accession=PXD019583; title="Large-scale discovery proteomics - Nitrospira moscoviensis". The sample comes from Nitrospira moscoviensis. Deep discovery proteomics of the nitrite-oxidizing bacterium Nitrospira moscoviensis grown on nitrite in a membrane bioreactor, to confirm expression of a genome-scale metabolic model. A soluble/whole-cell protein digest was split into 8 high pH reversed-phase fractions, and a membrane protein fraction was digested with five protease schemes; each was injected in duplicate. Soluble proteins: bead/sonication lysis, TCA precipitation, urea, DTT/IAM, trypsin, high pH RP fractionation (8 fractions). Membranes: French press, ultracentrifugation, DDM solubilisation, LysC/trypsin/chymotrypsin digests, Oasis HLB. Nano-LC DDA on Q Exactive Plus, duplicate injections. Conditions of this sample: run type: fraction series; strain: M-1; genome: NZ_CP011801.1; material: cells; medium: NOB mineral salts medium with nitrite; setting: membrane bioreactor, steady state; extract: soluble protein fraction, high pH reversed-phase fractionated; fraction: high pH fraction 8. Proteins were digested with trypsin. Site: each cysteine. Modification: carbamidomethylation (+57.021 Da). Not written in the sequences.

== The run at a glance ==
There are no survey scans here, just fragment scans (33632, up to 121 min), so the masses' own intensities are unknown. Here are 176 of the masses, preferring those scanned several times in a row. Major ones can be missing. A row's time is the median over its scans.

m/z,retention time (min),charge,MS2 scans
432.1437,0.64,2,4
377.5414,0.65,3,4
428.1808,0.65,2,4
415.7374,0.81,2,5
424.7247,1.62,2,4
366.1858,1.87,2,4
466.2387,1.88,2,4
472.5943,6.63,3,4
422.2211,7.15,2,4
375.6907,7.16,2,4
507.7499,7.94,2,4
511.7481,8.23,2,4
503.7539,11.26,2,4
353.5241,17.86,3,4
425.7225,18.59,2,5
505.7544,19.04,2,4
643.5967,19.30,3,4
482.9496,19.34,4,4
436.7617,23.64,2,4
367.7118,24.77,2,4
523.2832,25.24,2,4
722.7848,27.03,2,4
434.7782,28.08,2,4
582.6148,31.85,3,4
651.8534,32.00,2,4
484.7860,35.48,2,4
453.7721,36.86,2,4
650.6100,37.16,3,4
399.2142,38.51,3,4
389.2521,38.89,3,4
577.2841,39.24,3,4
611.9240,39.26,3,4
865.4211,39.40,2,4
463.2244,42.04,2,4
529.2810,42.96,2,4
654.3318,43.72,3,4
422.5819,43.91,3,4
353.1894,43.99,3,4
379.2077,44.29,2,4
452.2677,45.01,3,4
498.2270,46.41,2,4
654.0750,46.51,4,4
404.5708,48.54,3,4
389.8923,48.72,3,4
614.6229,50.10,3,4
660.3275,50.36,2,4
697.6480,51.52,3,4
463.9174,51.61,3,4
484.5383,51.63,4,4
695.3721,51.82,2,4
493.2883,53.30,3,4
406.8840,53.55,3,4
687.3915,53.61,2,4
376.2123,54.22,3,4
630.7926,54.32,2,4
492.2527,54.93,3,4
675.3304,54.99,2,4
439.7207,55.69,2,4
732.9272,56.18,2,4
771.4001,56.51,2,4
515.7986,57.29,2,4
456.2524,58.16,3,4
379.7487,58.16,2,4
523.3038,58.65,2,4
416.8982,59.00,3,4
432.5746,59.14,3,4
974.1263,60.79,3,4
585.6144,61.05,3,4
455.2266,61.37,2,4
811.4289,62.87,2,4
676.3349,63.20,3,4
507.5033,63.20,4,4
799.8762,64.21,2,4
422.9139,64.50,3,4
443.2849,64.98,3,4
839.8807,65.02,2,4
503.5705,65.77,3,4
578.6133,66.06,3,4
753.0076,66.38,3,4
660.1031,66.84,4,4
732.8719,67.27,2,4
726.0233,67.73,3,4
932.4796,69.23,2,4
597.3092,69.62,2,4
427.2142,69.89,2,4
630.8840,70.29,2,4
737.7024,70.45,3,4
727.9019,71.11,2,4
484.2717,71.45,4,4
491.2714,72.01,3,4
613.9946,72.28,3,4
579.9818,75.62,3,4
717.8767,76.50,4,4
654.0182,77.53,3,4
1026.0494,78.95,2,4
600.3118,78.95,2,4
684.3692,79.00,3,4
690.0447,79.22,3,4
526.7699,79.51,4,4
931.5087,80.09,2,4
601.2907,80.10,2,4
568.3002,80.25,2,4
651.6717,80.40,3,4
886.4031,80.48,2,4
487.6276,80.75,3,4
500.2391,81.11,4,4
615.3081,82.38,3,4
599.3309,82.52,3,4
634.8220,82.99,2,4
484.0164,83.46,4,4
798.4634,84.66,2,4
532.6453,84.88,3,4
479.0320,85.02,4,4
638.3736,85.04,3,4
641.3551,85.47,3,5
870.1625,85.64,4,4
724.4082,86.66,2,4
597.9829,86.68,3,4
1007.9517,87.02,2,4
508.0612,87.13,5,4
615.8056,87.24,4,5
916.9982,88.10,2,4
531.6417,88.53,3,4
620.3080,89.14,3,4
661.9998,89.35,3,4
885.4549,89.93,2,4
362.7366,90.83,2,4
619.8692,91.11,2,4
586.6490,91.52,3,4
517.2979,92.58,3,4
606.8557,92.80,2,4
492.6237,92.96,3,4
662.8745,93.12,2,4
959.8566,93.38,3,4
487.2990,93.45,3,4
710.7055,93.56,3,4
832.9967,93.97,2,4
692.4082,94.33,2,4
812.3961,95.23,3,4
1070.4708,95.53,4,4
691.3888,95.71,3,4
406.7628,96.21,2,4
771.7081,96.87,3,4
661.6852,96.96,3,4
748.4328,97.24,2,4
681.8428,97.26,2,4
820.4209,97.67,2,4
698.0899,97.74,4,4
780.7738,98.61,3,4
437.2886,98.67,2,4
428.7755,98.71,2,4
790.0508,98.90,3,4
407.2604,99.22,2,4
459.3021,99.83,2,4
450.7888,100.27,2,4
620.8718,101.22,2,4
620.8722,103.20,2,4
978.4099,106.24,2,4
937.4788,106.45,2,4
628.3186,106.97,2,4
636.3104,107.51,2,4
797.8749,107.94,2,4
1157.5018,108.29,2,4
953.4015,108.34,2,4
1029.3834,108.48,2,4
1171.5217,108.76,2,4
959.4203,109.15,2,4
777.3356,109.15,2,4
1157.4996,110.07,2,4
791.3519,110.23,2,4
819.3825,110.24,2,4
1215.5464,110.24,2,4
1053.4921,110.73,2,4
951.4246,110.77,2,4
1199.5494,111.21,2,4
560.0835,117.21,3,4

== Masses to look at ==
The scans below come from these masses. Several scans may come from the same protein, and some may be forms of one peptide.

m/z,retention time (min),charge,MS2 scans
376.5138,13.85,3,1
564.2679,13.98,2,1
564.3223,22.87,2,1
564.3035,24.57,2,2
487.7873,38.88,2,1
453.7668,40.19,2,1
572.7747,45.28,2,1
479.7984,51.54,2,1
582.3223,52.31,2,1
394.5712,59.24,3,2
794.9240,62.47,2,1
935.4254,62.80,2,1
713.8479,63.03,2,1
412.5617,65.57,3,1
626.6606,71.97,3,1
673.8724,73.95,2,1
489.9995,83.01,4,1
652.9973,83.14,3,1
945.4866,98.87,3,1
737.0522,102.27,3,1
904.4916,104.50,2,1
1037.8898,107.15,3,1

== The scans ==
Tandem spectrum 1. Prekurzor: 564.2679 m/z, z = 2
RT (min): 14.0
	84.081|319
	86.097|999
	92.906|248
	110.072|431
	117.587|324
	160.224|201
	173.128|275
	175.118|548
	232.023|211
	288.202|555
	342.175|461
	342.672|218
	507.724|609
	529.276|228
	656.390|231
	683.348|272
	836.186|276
Proposed peptide: LSDEHEEIR
Estimated confidence: secure, 98%
Peaks accounted for:
175.12 → y1
288.20 → y2
683.35 → y5
342.18 → y5++
507.72 → y8++
173.13 → a2
86.10 → imm(L/I)
110.07 → imm(H)

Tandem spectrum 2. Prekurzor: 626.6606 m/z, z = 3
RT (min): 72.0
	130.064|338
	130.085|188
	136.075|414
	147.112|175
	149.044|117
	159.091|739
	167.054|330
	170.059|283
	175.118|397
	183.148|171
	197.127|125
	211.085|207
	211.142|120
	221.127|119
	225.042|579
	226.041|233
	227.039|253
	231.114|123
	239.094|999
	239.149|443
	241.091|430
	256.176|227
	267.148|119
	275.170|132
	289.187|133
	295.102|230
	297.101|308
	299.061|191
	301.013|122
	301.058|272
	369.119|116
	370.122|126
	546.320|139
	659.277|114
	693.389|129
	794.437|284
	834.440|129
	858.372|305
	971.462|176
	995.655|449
Proposed peptide: YGSDHVAQIITFGTLGAK
Estimated confidence: probable, 90%
Peaks accounted for:
147.11 → y1
275.17 → y3
546.32 → y6
693.39 → y7
794.44 → y8
659.28 → b6
858.37 → b8
971.46 → b9
130.09 → y1-NH3
136.08 → imm(Y)

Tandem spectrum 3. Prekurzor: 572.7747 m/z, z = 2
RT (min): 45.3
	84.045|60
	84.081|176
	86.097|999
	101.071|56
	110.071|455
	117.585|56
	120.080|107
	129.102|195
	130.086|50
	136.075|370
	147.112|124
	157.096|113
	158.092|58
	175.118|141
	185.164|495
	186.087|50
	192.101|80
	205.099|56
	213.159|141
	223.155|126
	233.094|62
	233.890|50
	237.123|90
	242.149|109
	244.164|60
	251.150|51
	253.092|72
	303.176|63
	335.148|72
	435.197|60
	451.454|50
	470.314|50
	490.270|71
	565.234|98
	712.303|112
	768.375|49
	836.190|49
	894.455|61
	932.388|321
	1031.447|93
Proposed peptide: IVGYFTECR
Estimated confidence: secure, 99%
Peaks accounted for:
175.12 → y1
335.15 → y2
565.23 → y4
712.30 → y5
932.39 → y7
1031.45 → y8
213.16 → b2
158.09 → y1-NH3
185.16 → a2
129.10 → internal-VG-CO
157.10 → internal-VG
84.05 → imm(E-H2O)
86.10 → imm(L/I)
120.08 → imm(F)
136.08 → imm(Y)

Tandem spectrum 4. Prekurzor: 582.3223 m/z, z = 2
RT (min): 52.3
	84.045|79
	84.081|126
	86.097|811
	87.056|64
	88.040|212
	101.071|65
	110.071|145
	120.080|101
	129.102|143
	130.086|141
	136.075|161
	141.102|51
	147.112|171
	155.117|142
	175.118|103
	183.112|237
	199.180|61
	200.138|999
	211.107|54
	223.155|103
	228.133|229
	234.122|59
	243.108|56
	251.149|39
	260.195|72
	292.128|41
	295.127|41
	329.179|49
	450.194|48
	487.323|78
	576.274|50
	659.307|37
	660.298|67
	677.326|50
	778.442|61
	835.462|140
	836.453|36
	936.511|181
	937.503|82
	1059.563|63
Proposed peptide: NLTGYQNLIK
Estimated confidence: secure, 99%
Peaks accounted for:
147.11 → y1
260.20 → y2
487.32 → y4
778.44 → y6
835.46 → y7
936.51 → y8
228.13 → b2
329.18 → b3
677.33 → b6
129.10 → y1-H2O
130.09 → y1-NH3
211.11 → b2-NH3
659.31 → b6-H2O
660.30 → b6-NH3
87.06 → a1
200.14 → a2
243.11 → internal-QN
292.13 → internal-YQ
450.19 → internal-TGYQ
84.05 → imm(Q-NH3)
84.08 → imm(K-NH3)
86.10 → imm(L/I)
101.07 → imm(Q)
136.08 → imm(Y)

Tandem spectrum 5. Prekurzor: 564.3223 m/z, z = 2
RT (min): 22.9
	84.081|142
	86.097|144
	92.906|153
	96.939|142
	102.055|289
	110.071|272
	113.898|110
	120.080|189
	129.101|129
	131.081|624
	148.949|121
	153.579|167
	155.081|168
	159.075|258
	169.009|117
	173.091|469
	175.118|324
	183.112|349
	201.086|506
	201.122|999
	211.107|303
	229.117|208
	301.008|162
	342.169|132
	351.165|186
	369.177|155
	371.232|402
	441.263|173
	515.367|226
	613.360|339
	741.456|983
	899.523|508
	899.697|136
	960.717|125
Proposed peptide: DLLTGLKPDR
Estimated confidence: uncertain, 40%
Other candidates: EVGTPEVLRK - outside chance, 20%
Different peptides fit this precursor.
Peaks accounted for under the best match:
175.12 → y1
899.52 → y8
229.12 → b2
613.36 → b6
741.46 → b7
371.23 → b7++
441.26 → y8-H2O++
211.11 → b2-H2O
201.12 → a2
131.08 → internal-TG-CO
159.08 → internal-TG
84.08 → imm(K-NH3)
86.10 → imm(L/I)

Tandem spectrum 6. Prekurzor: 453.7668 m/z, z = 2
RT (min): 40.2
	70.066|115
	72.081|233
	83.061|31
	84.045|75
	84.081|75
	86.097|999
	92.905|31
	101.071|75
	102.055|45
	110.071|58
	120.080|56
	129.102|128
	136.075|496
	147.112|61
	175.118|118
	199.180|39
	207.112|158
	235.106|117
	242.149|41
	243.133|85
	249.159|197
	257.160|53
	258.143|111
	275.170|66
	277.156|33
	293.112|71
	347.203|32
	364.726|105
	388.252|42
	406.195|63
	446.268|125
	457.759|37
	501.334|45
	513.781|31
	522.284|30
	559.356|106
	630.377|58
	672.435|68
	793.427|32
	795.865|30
Proposed peptide: LYELIQK
Estimated confidence: secure, 99%
Peaks accounted for:
147.11 → y1
275.17 → y2
388.25 → y3
501.33 → y4
630.38 → y5
793.43 → y6
277.16 → b2
406.20 → b3
129.10 → y1-H2O
257.16 → y2-H2O
258.14 → y2-NH3
249.16 → a2
242.15 → internal-IQ
243.13 → internal-EL
293.11 → internal-YE
84.05 → imm(E-H2O)
84.08 → imm(K-NH3)
86.10 → imm(L/I)
101.07 → imm(Q)
102.06 → imm(E)
136.08 → imm(Y)

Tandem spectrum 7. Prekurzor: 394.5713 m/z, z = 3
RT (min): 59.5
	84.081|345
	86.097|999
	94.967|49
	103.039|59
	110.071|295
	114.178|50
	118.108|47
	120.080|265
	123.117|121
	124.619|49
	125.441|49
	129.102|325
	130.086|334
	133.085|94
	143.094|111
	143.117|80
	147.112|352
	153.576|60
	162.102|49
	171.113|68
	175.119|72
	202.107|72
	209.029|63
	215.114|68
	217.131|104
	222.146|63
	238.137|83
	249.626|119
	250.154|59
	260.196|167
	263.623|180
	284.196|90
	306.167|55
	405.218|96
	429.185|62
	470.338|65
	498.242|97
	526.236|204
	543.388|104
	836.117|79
Proposed peptide: PFSGHLIGLLK
Estimated confidence: secure, 99%
Peaks accounted for:
147.11 → y1
260.20 → y2
543.39 → y5
526.24 → b5
263.62 → b5++
405.22 → b8++
129.10 → y1-H2O
130.09 → y1-NH3
217.13 → a2
498.24 → a5
143.12 → internal-IG-CO
171.11 → internal-IG
284.20 → internal-LIG
429.19 → internal-FSGH
84.08 → imm(K-NH3)
86.10 → imm(L/I)
110.07 → imm(H)
120.08 → imm(F)

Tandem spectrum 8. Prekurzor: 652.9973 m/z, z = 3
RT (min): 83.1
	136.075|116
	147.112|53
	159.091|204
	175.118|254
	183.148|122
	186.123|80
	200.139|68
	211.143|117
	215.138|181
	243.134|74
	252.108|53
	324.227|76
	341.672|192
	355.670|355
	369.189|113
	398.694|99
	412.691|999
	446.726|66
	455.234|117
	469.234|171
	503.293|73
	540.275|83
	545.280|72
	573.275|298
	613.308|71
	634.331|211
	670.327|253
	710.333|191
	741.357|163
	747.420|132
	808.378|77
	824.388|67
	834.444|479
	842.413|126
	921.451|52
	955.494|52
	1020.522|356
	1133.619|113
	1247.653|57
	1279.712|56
Proposed peptide: RPDGFHNLWSLMQTVR
Estimated confidence: secure, 99%
Peaks accounted for:
175.12 → y1
503.29 → y4
634.33 → y5
747.42 → y6
834.44 → y7
1020.52 → y8
1133.62 → y9
1247.65 → y10
369.19 → b3
573.28 → b5
710.33 → b6
355.67 → b6++
824.39 → b7
412.69 → b7++
469.23 → b8++
842.41 → b14++
545.28 → a5
252.11 → internal-HN
159.09 → imm(W)
Likely also present: LEWQHNIQVGKPLLLTAGYQFR [z=4] - b2 243.13, y4 613.31, y5 670.33, b7 921.45, y8 955.49

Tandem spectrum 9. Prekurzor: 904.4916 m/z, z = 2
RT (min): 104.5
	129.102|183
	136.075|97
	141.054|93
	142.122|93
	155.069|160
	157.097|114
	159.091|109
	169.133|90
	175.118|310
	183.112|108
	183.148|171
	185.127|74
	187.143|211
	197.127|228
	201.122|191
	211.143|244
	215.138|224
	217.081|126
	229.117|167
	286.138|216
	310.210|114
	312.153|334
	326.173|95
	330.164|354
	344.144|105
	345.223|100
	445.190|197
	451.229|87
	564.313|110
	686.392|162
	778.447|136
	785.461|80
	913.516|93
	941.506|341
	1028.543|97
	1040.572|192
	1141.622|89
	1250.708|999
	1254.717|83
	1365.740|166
Proposed peptide: ITDLDPLVYTLLFER
Estimated confidence: secure, 99%
Peaks accounted for:
175.12 → y1
451.23 → y3
564.31 → y4
778.45 → y6
941.51 → y7
1040.57 → y8
1250.71 → y10
1365.74 → y11
215.14 → b2
330.16 → b3
197.13 → b2-H2O
312.15 → b3-H2O
187.14 → a2
183.15 → internal-PL-CO
201.12 → internal-DL-CO
211.14 → internal-PL
217.08 → internal-TD
229.12 → internal-DL
310.21 → internal-PLV
344.14 → internal-DLD
445.19 → internal-TDLD
136.08 → imm(Y)

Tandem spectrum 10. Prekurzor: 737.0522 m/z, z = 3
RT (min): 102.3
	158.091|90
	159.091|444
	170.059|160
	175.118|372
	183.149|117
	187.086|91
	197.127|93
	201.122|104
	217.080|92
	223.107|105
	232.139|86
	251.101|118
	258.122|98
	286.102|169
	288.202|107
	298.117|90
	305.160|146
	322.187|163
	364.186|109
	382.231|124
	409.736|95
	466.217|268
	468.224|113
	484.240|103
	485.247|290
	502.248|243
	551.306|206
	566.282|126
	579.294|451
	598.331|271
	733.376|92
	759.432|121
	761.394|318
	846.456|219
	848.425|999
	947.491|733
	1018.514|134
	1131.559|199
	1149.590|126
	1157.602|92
Proposed peptide: AWAHLPGLTDSLVSYLYFR
Estimated confidence: secure, 99%
Peaks accounted for:
175.12 → y1
322.19 → y2
485.25 → y3
598.33 → y4
761.39 → y5
848.43 → y6
258.12 → b2
466.22 → b4
579.29 → b5
733.38 → b7
846.46 → b8
158.09 → y1-NH3
305.16 → y2-NH3
468.22 → y3-NH3
1131.56 → b11-H2O
566.28 → b11-H2O++
551.31 → a5
201.12 → internal-SL
217.08 → internal-TD
223.11 → internal-SY-CO
251.10 → internal-SY
364.19 → internal-SYL
484.24 → internal-PGLTD
159.09 → imm(W)

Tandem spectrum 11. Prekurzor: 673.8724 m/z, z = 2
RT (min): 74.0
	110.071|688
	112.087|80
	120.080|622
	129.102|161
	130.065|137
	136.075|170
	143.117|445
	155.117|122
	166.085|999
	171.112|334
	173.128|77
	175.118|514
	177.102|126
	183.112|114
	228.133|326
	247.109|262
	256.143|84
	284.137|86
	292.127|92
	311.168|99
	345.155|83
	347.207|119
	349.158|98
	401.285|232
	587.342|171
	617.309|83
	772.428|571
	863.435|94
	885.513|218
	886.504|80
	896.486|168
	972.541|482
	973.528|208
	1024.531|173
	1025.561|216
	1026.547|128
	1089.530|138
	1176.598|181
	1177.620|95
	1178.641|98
Proposed peptide: VAGFSLGQADILR
Estimated confidence: secure, 99%
Peaks accounted for:
175.12 → y1
401.29 → y3
772.43 → y7
885.51 → y8
972.54 → y9
171.11 → b2
228.13 → b3
143.12 → a2
292.13 → internal-GFS
112.09 → imm(R-NH3)
120.08 → imm(F)

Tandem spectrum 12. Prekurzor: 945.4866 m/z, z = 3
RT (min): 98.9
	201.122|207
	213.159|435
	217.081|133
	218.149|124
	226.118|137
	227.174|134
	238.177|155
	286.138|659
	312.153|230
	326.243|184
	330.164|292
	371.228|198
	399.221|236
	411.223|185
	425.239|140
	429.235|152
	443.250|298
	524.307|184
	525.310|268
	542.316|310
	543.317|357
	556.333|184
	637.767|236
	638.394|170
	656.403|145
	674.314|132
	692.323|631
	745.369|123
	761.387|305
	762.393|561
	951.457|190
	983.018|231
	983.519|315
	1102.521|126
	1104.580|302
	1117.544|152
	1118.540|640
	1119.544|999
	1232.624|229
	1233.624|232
Proposed peptide: AVDLINAGDPDRPPLIIEEIPFDDAK isolated at M+1
Estimated confidence: uncertain, 55%
Other candidates: AVDLIN[Deamidated]AGDPDRPPLIIEEIPFDDAK - outside chance, 5%
Deamidation and a 13C precursor both add about 1 Da.
Peaks accounted for under the best match:
218.15 → y2
692.32 → y6
983.02 → y17++
286.14 → b3
399.22 → b4
201.12 → y2-NH3
674.31 → y6-H2O
371.23 → a4
983.52 → y17++ iso1

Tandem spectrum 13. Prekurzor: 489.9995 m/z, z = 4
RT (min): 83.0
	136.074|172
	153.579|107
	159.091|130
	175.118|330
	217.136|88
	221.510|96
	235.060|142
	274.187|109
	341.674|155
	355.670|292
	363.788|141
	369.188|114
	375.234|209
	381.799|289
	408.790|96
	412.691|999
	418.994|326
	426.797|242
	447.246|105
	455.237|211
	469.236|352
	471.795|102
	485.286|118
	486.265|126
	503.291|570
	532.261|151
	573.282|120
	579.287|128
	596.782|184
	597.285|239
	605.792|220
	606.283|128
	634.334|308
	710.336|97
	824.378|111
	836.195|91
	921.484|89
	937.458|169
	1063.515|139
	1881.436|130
Same neutral mass as scan 8, at another charge and at about the same time. Shared peaks include scan 8's b6, b6++, b7, b7++, b8++, y1, y4 and y5.
Proposed peptide: RPDGFHNLWSLMQTVR
Estimated confidence: secure, 99%
Peaks accounted for:
175.12 → y1
274.19 → y2
375.23 → y3
503.29 → y4
634.33 → y5
369.19 → b3
573.28 → b5
710.34 → b6
355.67 → b6++
824.38 → b7
412.69 → b7++
937.46 → b8
469.24 → b8++
605.79 → b10++
485.29 → y4-H2O
486.27 → y4-NH3
596.78 → b10-H2O++
597.29 → b10-NH3++
159.09 → imm(W)

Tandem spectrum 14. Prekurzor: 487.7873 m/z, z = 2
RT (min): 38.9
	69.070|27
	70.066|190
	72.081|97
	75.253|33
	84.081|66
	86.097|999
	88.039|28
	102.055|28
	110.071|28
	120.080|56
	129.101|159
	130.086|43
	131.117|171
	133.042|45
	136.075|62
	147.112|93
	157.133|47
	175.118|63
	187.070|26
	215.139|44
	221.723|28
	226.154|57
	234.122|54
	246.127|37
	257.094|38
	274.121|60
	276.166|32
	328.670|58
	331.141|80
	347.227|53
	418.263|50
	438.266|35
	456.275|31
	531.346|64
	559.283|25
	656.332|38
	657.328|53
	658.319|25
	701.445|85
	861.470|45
Proposed peptide: ICGIIATVK
Estimated confidence: secure, 99%
Peaks accounted for:
147.11 → y1
347.23 → y3
418.26 → y4
531.35 → y5
701.45 → y7
861.47 → y8
274.12 → b2
331.14 → b3
129.10 → y1-H2O
130.09 → y1-NH3
246.13 → a2
72.08 → imm(V)
84.08 → imm(K-NH3)
86.10 → imm(L/I)
133.04 → imm(C(cam))

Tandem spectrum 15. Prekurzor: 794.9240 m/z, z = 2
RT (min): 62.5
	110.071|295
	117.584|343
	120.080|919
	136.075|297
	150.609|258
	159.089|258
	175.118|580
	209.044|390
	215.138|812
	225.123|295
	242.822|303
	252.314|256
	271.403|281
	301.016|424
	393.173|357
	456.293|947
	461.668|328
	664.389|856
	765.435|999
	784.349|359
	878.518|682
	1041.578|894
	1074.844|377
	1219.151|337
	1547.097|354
Proposed peptide: ELTGFYITAHPLAR
Estimated confidence: probable, 90%
Peaks accounted for:
175.12 → y1
456.29 → y4
664.39 → y6
765.44 → y7
878.52 → y8
1041.58 → y9
225.12 → b2-H2O
215.14 → a2
110.07 → imm(H)
120.08 → imm(F)
136.08 → imm(Y)

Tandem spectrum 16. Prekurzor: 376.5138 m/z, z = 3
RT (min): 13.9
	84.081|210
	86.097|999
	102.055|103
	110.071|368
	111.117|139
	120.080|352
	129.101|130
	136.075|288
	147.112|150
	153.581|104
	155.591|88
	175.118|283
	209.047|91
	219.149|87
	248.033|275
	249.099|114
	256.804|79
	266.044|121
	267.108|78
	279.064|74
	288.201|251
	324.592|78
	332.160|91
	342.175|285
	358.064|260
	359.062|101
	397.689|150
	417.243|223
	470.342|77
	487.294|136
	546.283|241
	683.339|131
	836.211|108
The same neutral mass as scan 1, at another charge and at about the same time. Recurring here: scan 1's y1, y2, y5 and y5++.
Proposed peptide: LSDEHEEIR
Estimated confidence: secure, 99%
Peaks accounted for:
175.12 → y1
288.20 → y2
417.24 → y3
546.28 → y4
683.34 → y5
342.18 → y5++
397.69 → y6-H2O++
249.10 → internal-EH-H2O
267.11 → internal-EH
86.10 → imm(L/I)
102.06 → imm(E)
110.07 → imm(H)

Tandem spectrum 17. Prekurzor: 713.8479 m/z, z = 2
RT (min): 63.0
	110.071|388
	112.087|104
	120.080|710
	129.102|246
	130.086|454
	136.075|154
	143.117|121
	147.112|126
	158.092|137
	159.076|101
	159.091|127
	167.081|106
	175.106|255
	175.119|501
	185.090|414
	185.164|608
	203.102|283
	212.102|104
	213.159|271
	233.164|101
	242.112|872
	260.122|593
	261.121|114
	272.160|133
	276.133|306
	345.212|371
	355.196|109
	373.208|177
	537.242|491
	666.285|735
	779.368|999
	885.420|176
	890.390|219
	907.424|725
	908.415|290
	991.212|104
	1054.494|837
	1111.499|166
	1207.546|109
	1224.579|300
Proposed peptide: TTGLFQLESSGMR
Estimated confidence: secure, 99%
Peaks accounted for:
175.12 → y1
537.24 → y5
666.29 → y6
779.37 → y7
907.42 → y8
1054.49 → y9
203.10 → b2
260.12 → b3
373.21 → b4
158.09 → y1-NH3
890.39 → y8-NH3
185.09 → b2-H2O
242.11 → b3-H2O
355.20 → b4-H2O
175.11 → a2
345.21 → a4
159.08 → internal-TG
272.16 → internal-TGL
276.13 → internal-FQ
112.09 → imm(R-NH3)
120.08 → imm(F)

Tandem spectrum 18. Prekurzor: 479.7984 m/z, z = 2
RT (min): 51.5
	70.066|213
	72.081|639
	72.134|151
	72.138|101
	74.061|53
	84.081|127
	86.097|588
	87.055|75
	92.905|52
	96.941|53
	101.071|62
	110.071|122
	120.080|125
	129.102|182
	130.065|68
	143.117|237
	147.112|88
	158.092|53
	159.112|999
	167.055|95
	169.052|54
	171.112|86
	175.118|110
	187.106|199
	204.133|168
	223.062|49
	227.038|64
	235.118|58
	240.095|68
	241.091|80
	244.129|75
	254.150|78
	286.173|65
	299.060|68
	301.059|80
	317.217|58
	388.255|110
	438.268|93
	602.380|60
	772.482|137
Proposed peptide: SVGLTIALGK
Estimated confidence: secure, 99%
Peaks accounted for:
147.11 → y1
204.13 → y2
317.22 → y3
388.26 → y4
602.38 → y6
772.48 → y8
187.11 → b2
244.13 → b3
129.10 → y1-H2O
159.11 → a2
143.12 → internal-GL-CO
171.11 → internal-GL
286.17 → internal-TIA
72.08 → imm(V)
74.06 → imm(T)
84.08 → imm(K-NH3)
86.10 → imm(L/I)

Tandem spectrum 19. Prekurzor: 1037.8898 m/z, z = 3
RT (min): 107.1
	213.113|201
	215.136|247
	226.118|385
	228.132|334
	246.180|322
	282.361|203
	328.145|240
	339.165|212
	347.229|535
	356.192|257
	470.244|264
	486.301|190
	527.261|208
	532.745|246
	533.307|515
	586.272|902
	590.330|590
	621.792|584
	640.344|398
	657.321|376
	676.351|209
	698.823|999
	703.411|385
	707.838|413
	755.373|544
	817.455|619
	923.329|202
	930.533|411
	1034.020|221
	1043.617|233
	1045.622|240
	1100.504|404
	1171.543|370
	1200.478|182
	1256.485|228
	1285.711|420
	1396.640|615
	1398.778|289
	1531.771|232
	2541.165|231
Proposed peptide: IPMGAGLGGGSSDAAATILALNQLLNLGWTVK isolated at M+2
Estimated confidence: probable, 85%
Peaks accounted for:
246.18 → y2
347.23 → y3
533.31 → y4
590.33 → y5
703.41 → y6
817.46 → y7
930.53 → y8
1043.62 → y9
1285.71 → y11
470.24 → b5
527.26 → b6
640.34 → b7
1100.50 → b13
1171.54 → b14
1396.64 → b17-H2O
228.13 → internal-LN
356.19 → internal-LNQ

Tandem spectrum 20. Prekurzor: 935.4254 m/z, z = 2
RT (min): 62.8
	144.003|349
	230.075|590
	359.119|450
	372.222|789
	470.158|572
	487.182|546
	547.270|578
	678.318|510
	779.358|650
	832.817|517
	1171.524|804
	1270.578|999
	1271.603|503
Proposed peptide: GANDEIVTQYTMGDVEK
Estimated confidence: probable, 90%
Peaks accounted for:
547.27 → y5
678.32 → y6
779.36 → y7
1171.52 → y10
1270.58 → y11
487.18 → b5
470.16 → b5-NH3
230.08 → internal-ND
359.12 → internal-NDE

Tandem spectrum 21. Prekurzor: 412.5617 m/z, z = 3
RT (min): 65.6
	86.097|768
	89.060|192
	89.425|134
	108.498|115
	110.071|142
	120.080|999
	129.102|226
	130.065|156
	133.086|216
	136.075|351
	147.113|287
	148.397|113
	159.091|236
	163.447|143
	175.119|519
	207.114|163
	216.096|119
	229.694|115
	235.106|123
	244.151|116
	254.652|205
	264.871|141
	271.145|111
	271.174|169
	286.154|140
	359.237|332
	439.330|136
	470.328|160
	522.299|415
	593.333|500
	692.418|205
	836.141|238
Proposed peptide: GSAAGSLVAYALR
Estimated confidence: secure, 99%
Peaks accounted for:
175.12 → y1
359.24 → y3
522.30 → y4
593.33 → y5
692.42 → y6
216.10 → b3
271.17 → y2-NH3
235.11 → internal-AY
86.10 → imm(L/I)
136.08 → imm(Y)

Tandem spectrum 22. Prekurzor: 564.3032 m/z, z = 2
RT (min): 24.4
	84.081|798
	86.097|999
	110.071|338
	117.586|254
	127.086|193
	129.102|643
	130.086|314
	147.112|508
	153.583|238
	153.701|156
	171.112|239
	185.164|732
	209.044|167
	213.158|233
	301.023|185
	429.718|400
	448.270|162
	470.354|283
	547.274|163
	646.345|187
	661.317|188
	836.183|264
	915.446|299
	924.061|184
Proposed peptide: VLGPDVNASQK
Estimated confidence: secure, 99%
Peaks accounted for:
147.11 → y1
547.27 → y5
646.35 → y6
429.72 → y8++
915.45 → y9
213.16 → b2
129.10 → y1-H2O
130.09 → y1-NH3
185.16 → a2
171.11 → internal-LG
84.08 → imm(K-NH3)
86.10 → imm(L/I)

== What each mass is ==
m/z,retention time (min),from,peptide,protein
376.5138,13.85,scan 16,LSDEHEEIR,ispE
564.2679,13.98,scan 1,LSDEHEEIR,ispE
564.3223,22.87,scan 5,DLLTGLKPDR (only a guess),"dnaE, if the peptide is right"
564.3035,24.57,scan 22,VLGPDVNASQK,dnaE
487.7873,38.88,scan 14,ICGIIATVK,dnaE
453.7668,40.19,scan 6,LYELIQK,dnaE
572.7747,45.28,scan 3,IVGYFTECR,dnaE
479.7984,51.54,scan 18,SVGLTIALGK,ispE
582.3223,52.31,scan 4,NLTGYQNLIK,dnaE
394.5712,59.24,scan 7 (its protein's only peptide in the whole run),PFSGHLIGLLK,Uncharacterized protein (A0A0K2GIM4) (rests on one peptide)
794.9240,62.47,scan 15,ELTGFYITAHPLAR,dnaE
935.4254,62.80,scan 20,GANDEIVTQYTMGDVEK,dnaE
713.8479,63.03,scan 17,TTGLFQLESSGMR,dnaE
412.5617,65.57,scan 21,GSAAGSLVAYALR,dnaE
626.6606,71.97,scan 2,YGSDHVAQIITFGTLGAK,dnaE
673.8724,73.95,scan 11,VAGFSLGQADILR,dnaE
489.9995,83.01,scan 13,RPDGFHNLWSLMQTVR,ispE
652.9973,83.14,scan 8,RPDGFHNLWSLMQTVR,ispE
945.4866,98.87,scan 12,AVDLINAGDPDRPPLIIEEIPFDDAK isolated at M+1 (uncertain),"dnaE, if the peptide is right"
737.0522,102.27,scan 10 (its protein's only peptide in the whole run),AWAHLPGLTDSLVSYLYFR,"Putative DNA polymerase IV, family X (N-terminal) (A0A0K2GGJ0) (rests on one peptide)"
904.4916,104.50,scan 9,ITDLDPLVYTLLFER,dnaE
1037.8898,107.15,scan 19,IPMGAGLGGGSSDAAATILALNQLLNLGWTVK isolated at M+2,ispE

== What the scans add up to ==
- Scans 1, 8, 13, 16, 18 and 19: 4 peptides of 4-diphosphocytidyl-2-C-methyl-D-erythritol kinase (ispE, A0A0K2G7X7). These scans cover residues 29-44, 53-61, 91-100 and 102-133 of its 303 residues.
- Scans 2, 3, 4, 6, 9, 11, 14, 15, 17, 20, 21 and 22: 12 peptides of DNA polymerase III subunit alpha (dnaE, A0A0K2GC83). These scans cover residues 98-107, 367-394, 426-443, 535-551, 606-618, 691-703, 738-744, 791-799, 805-815, 952-965 and 992-1000 of its 1153 residues. Scans 5 and 12 may belong here too.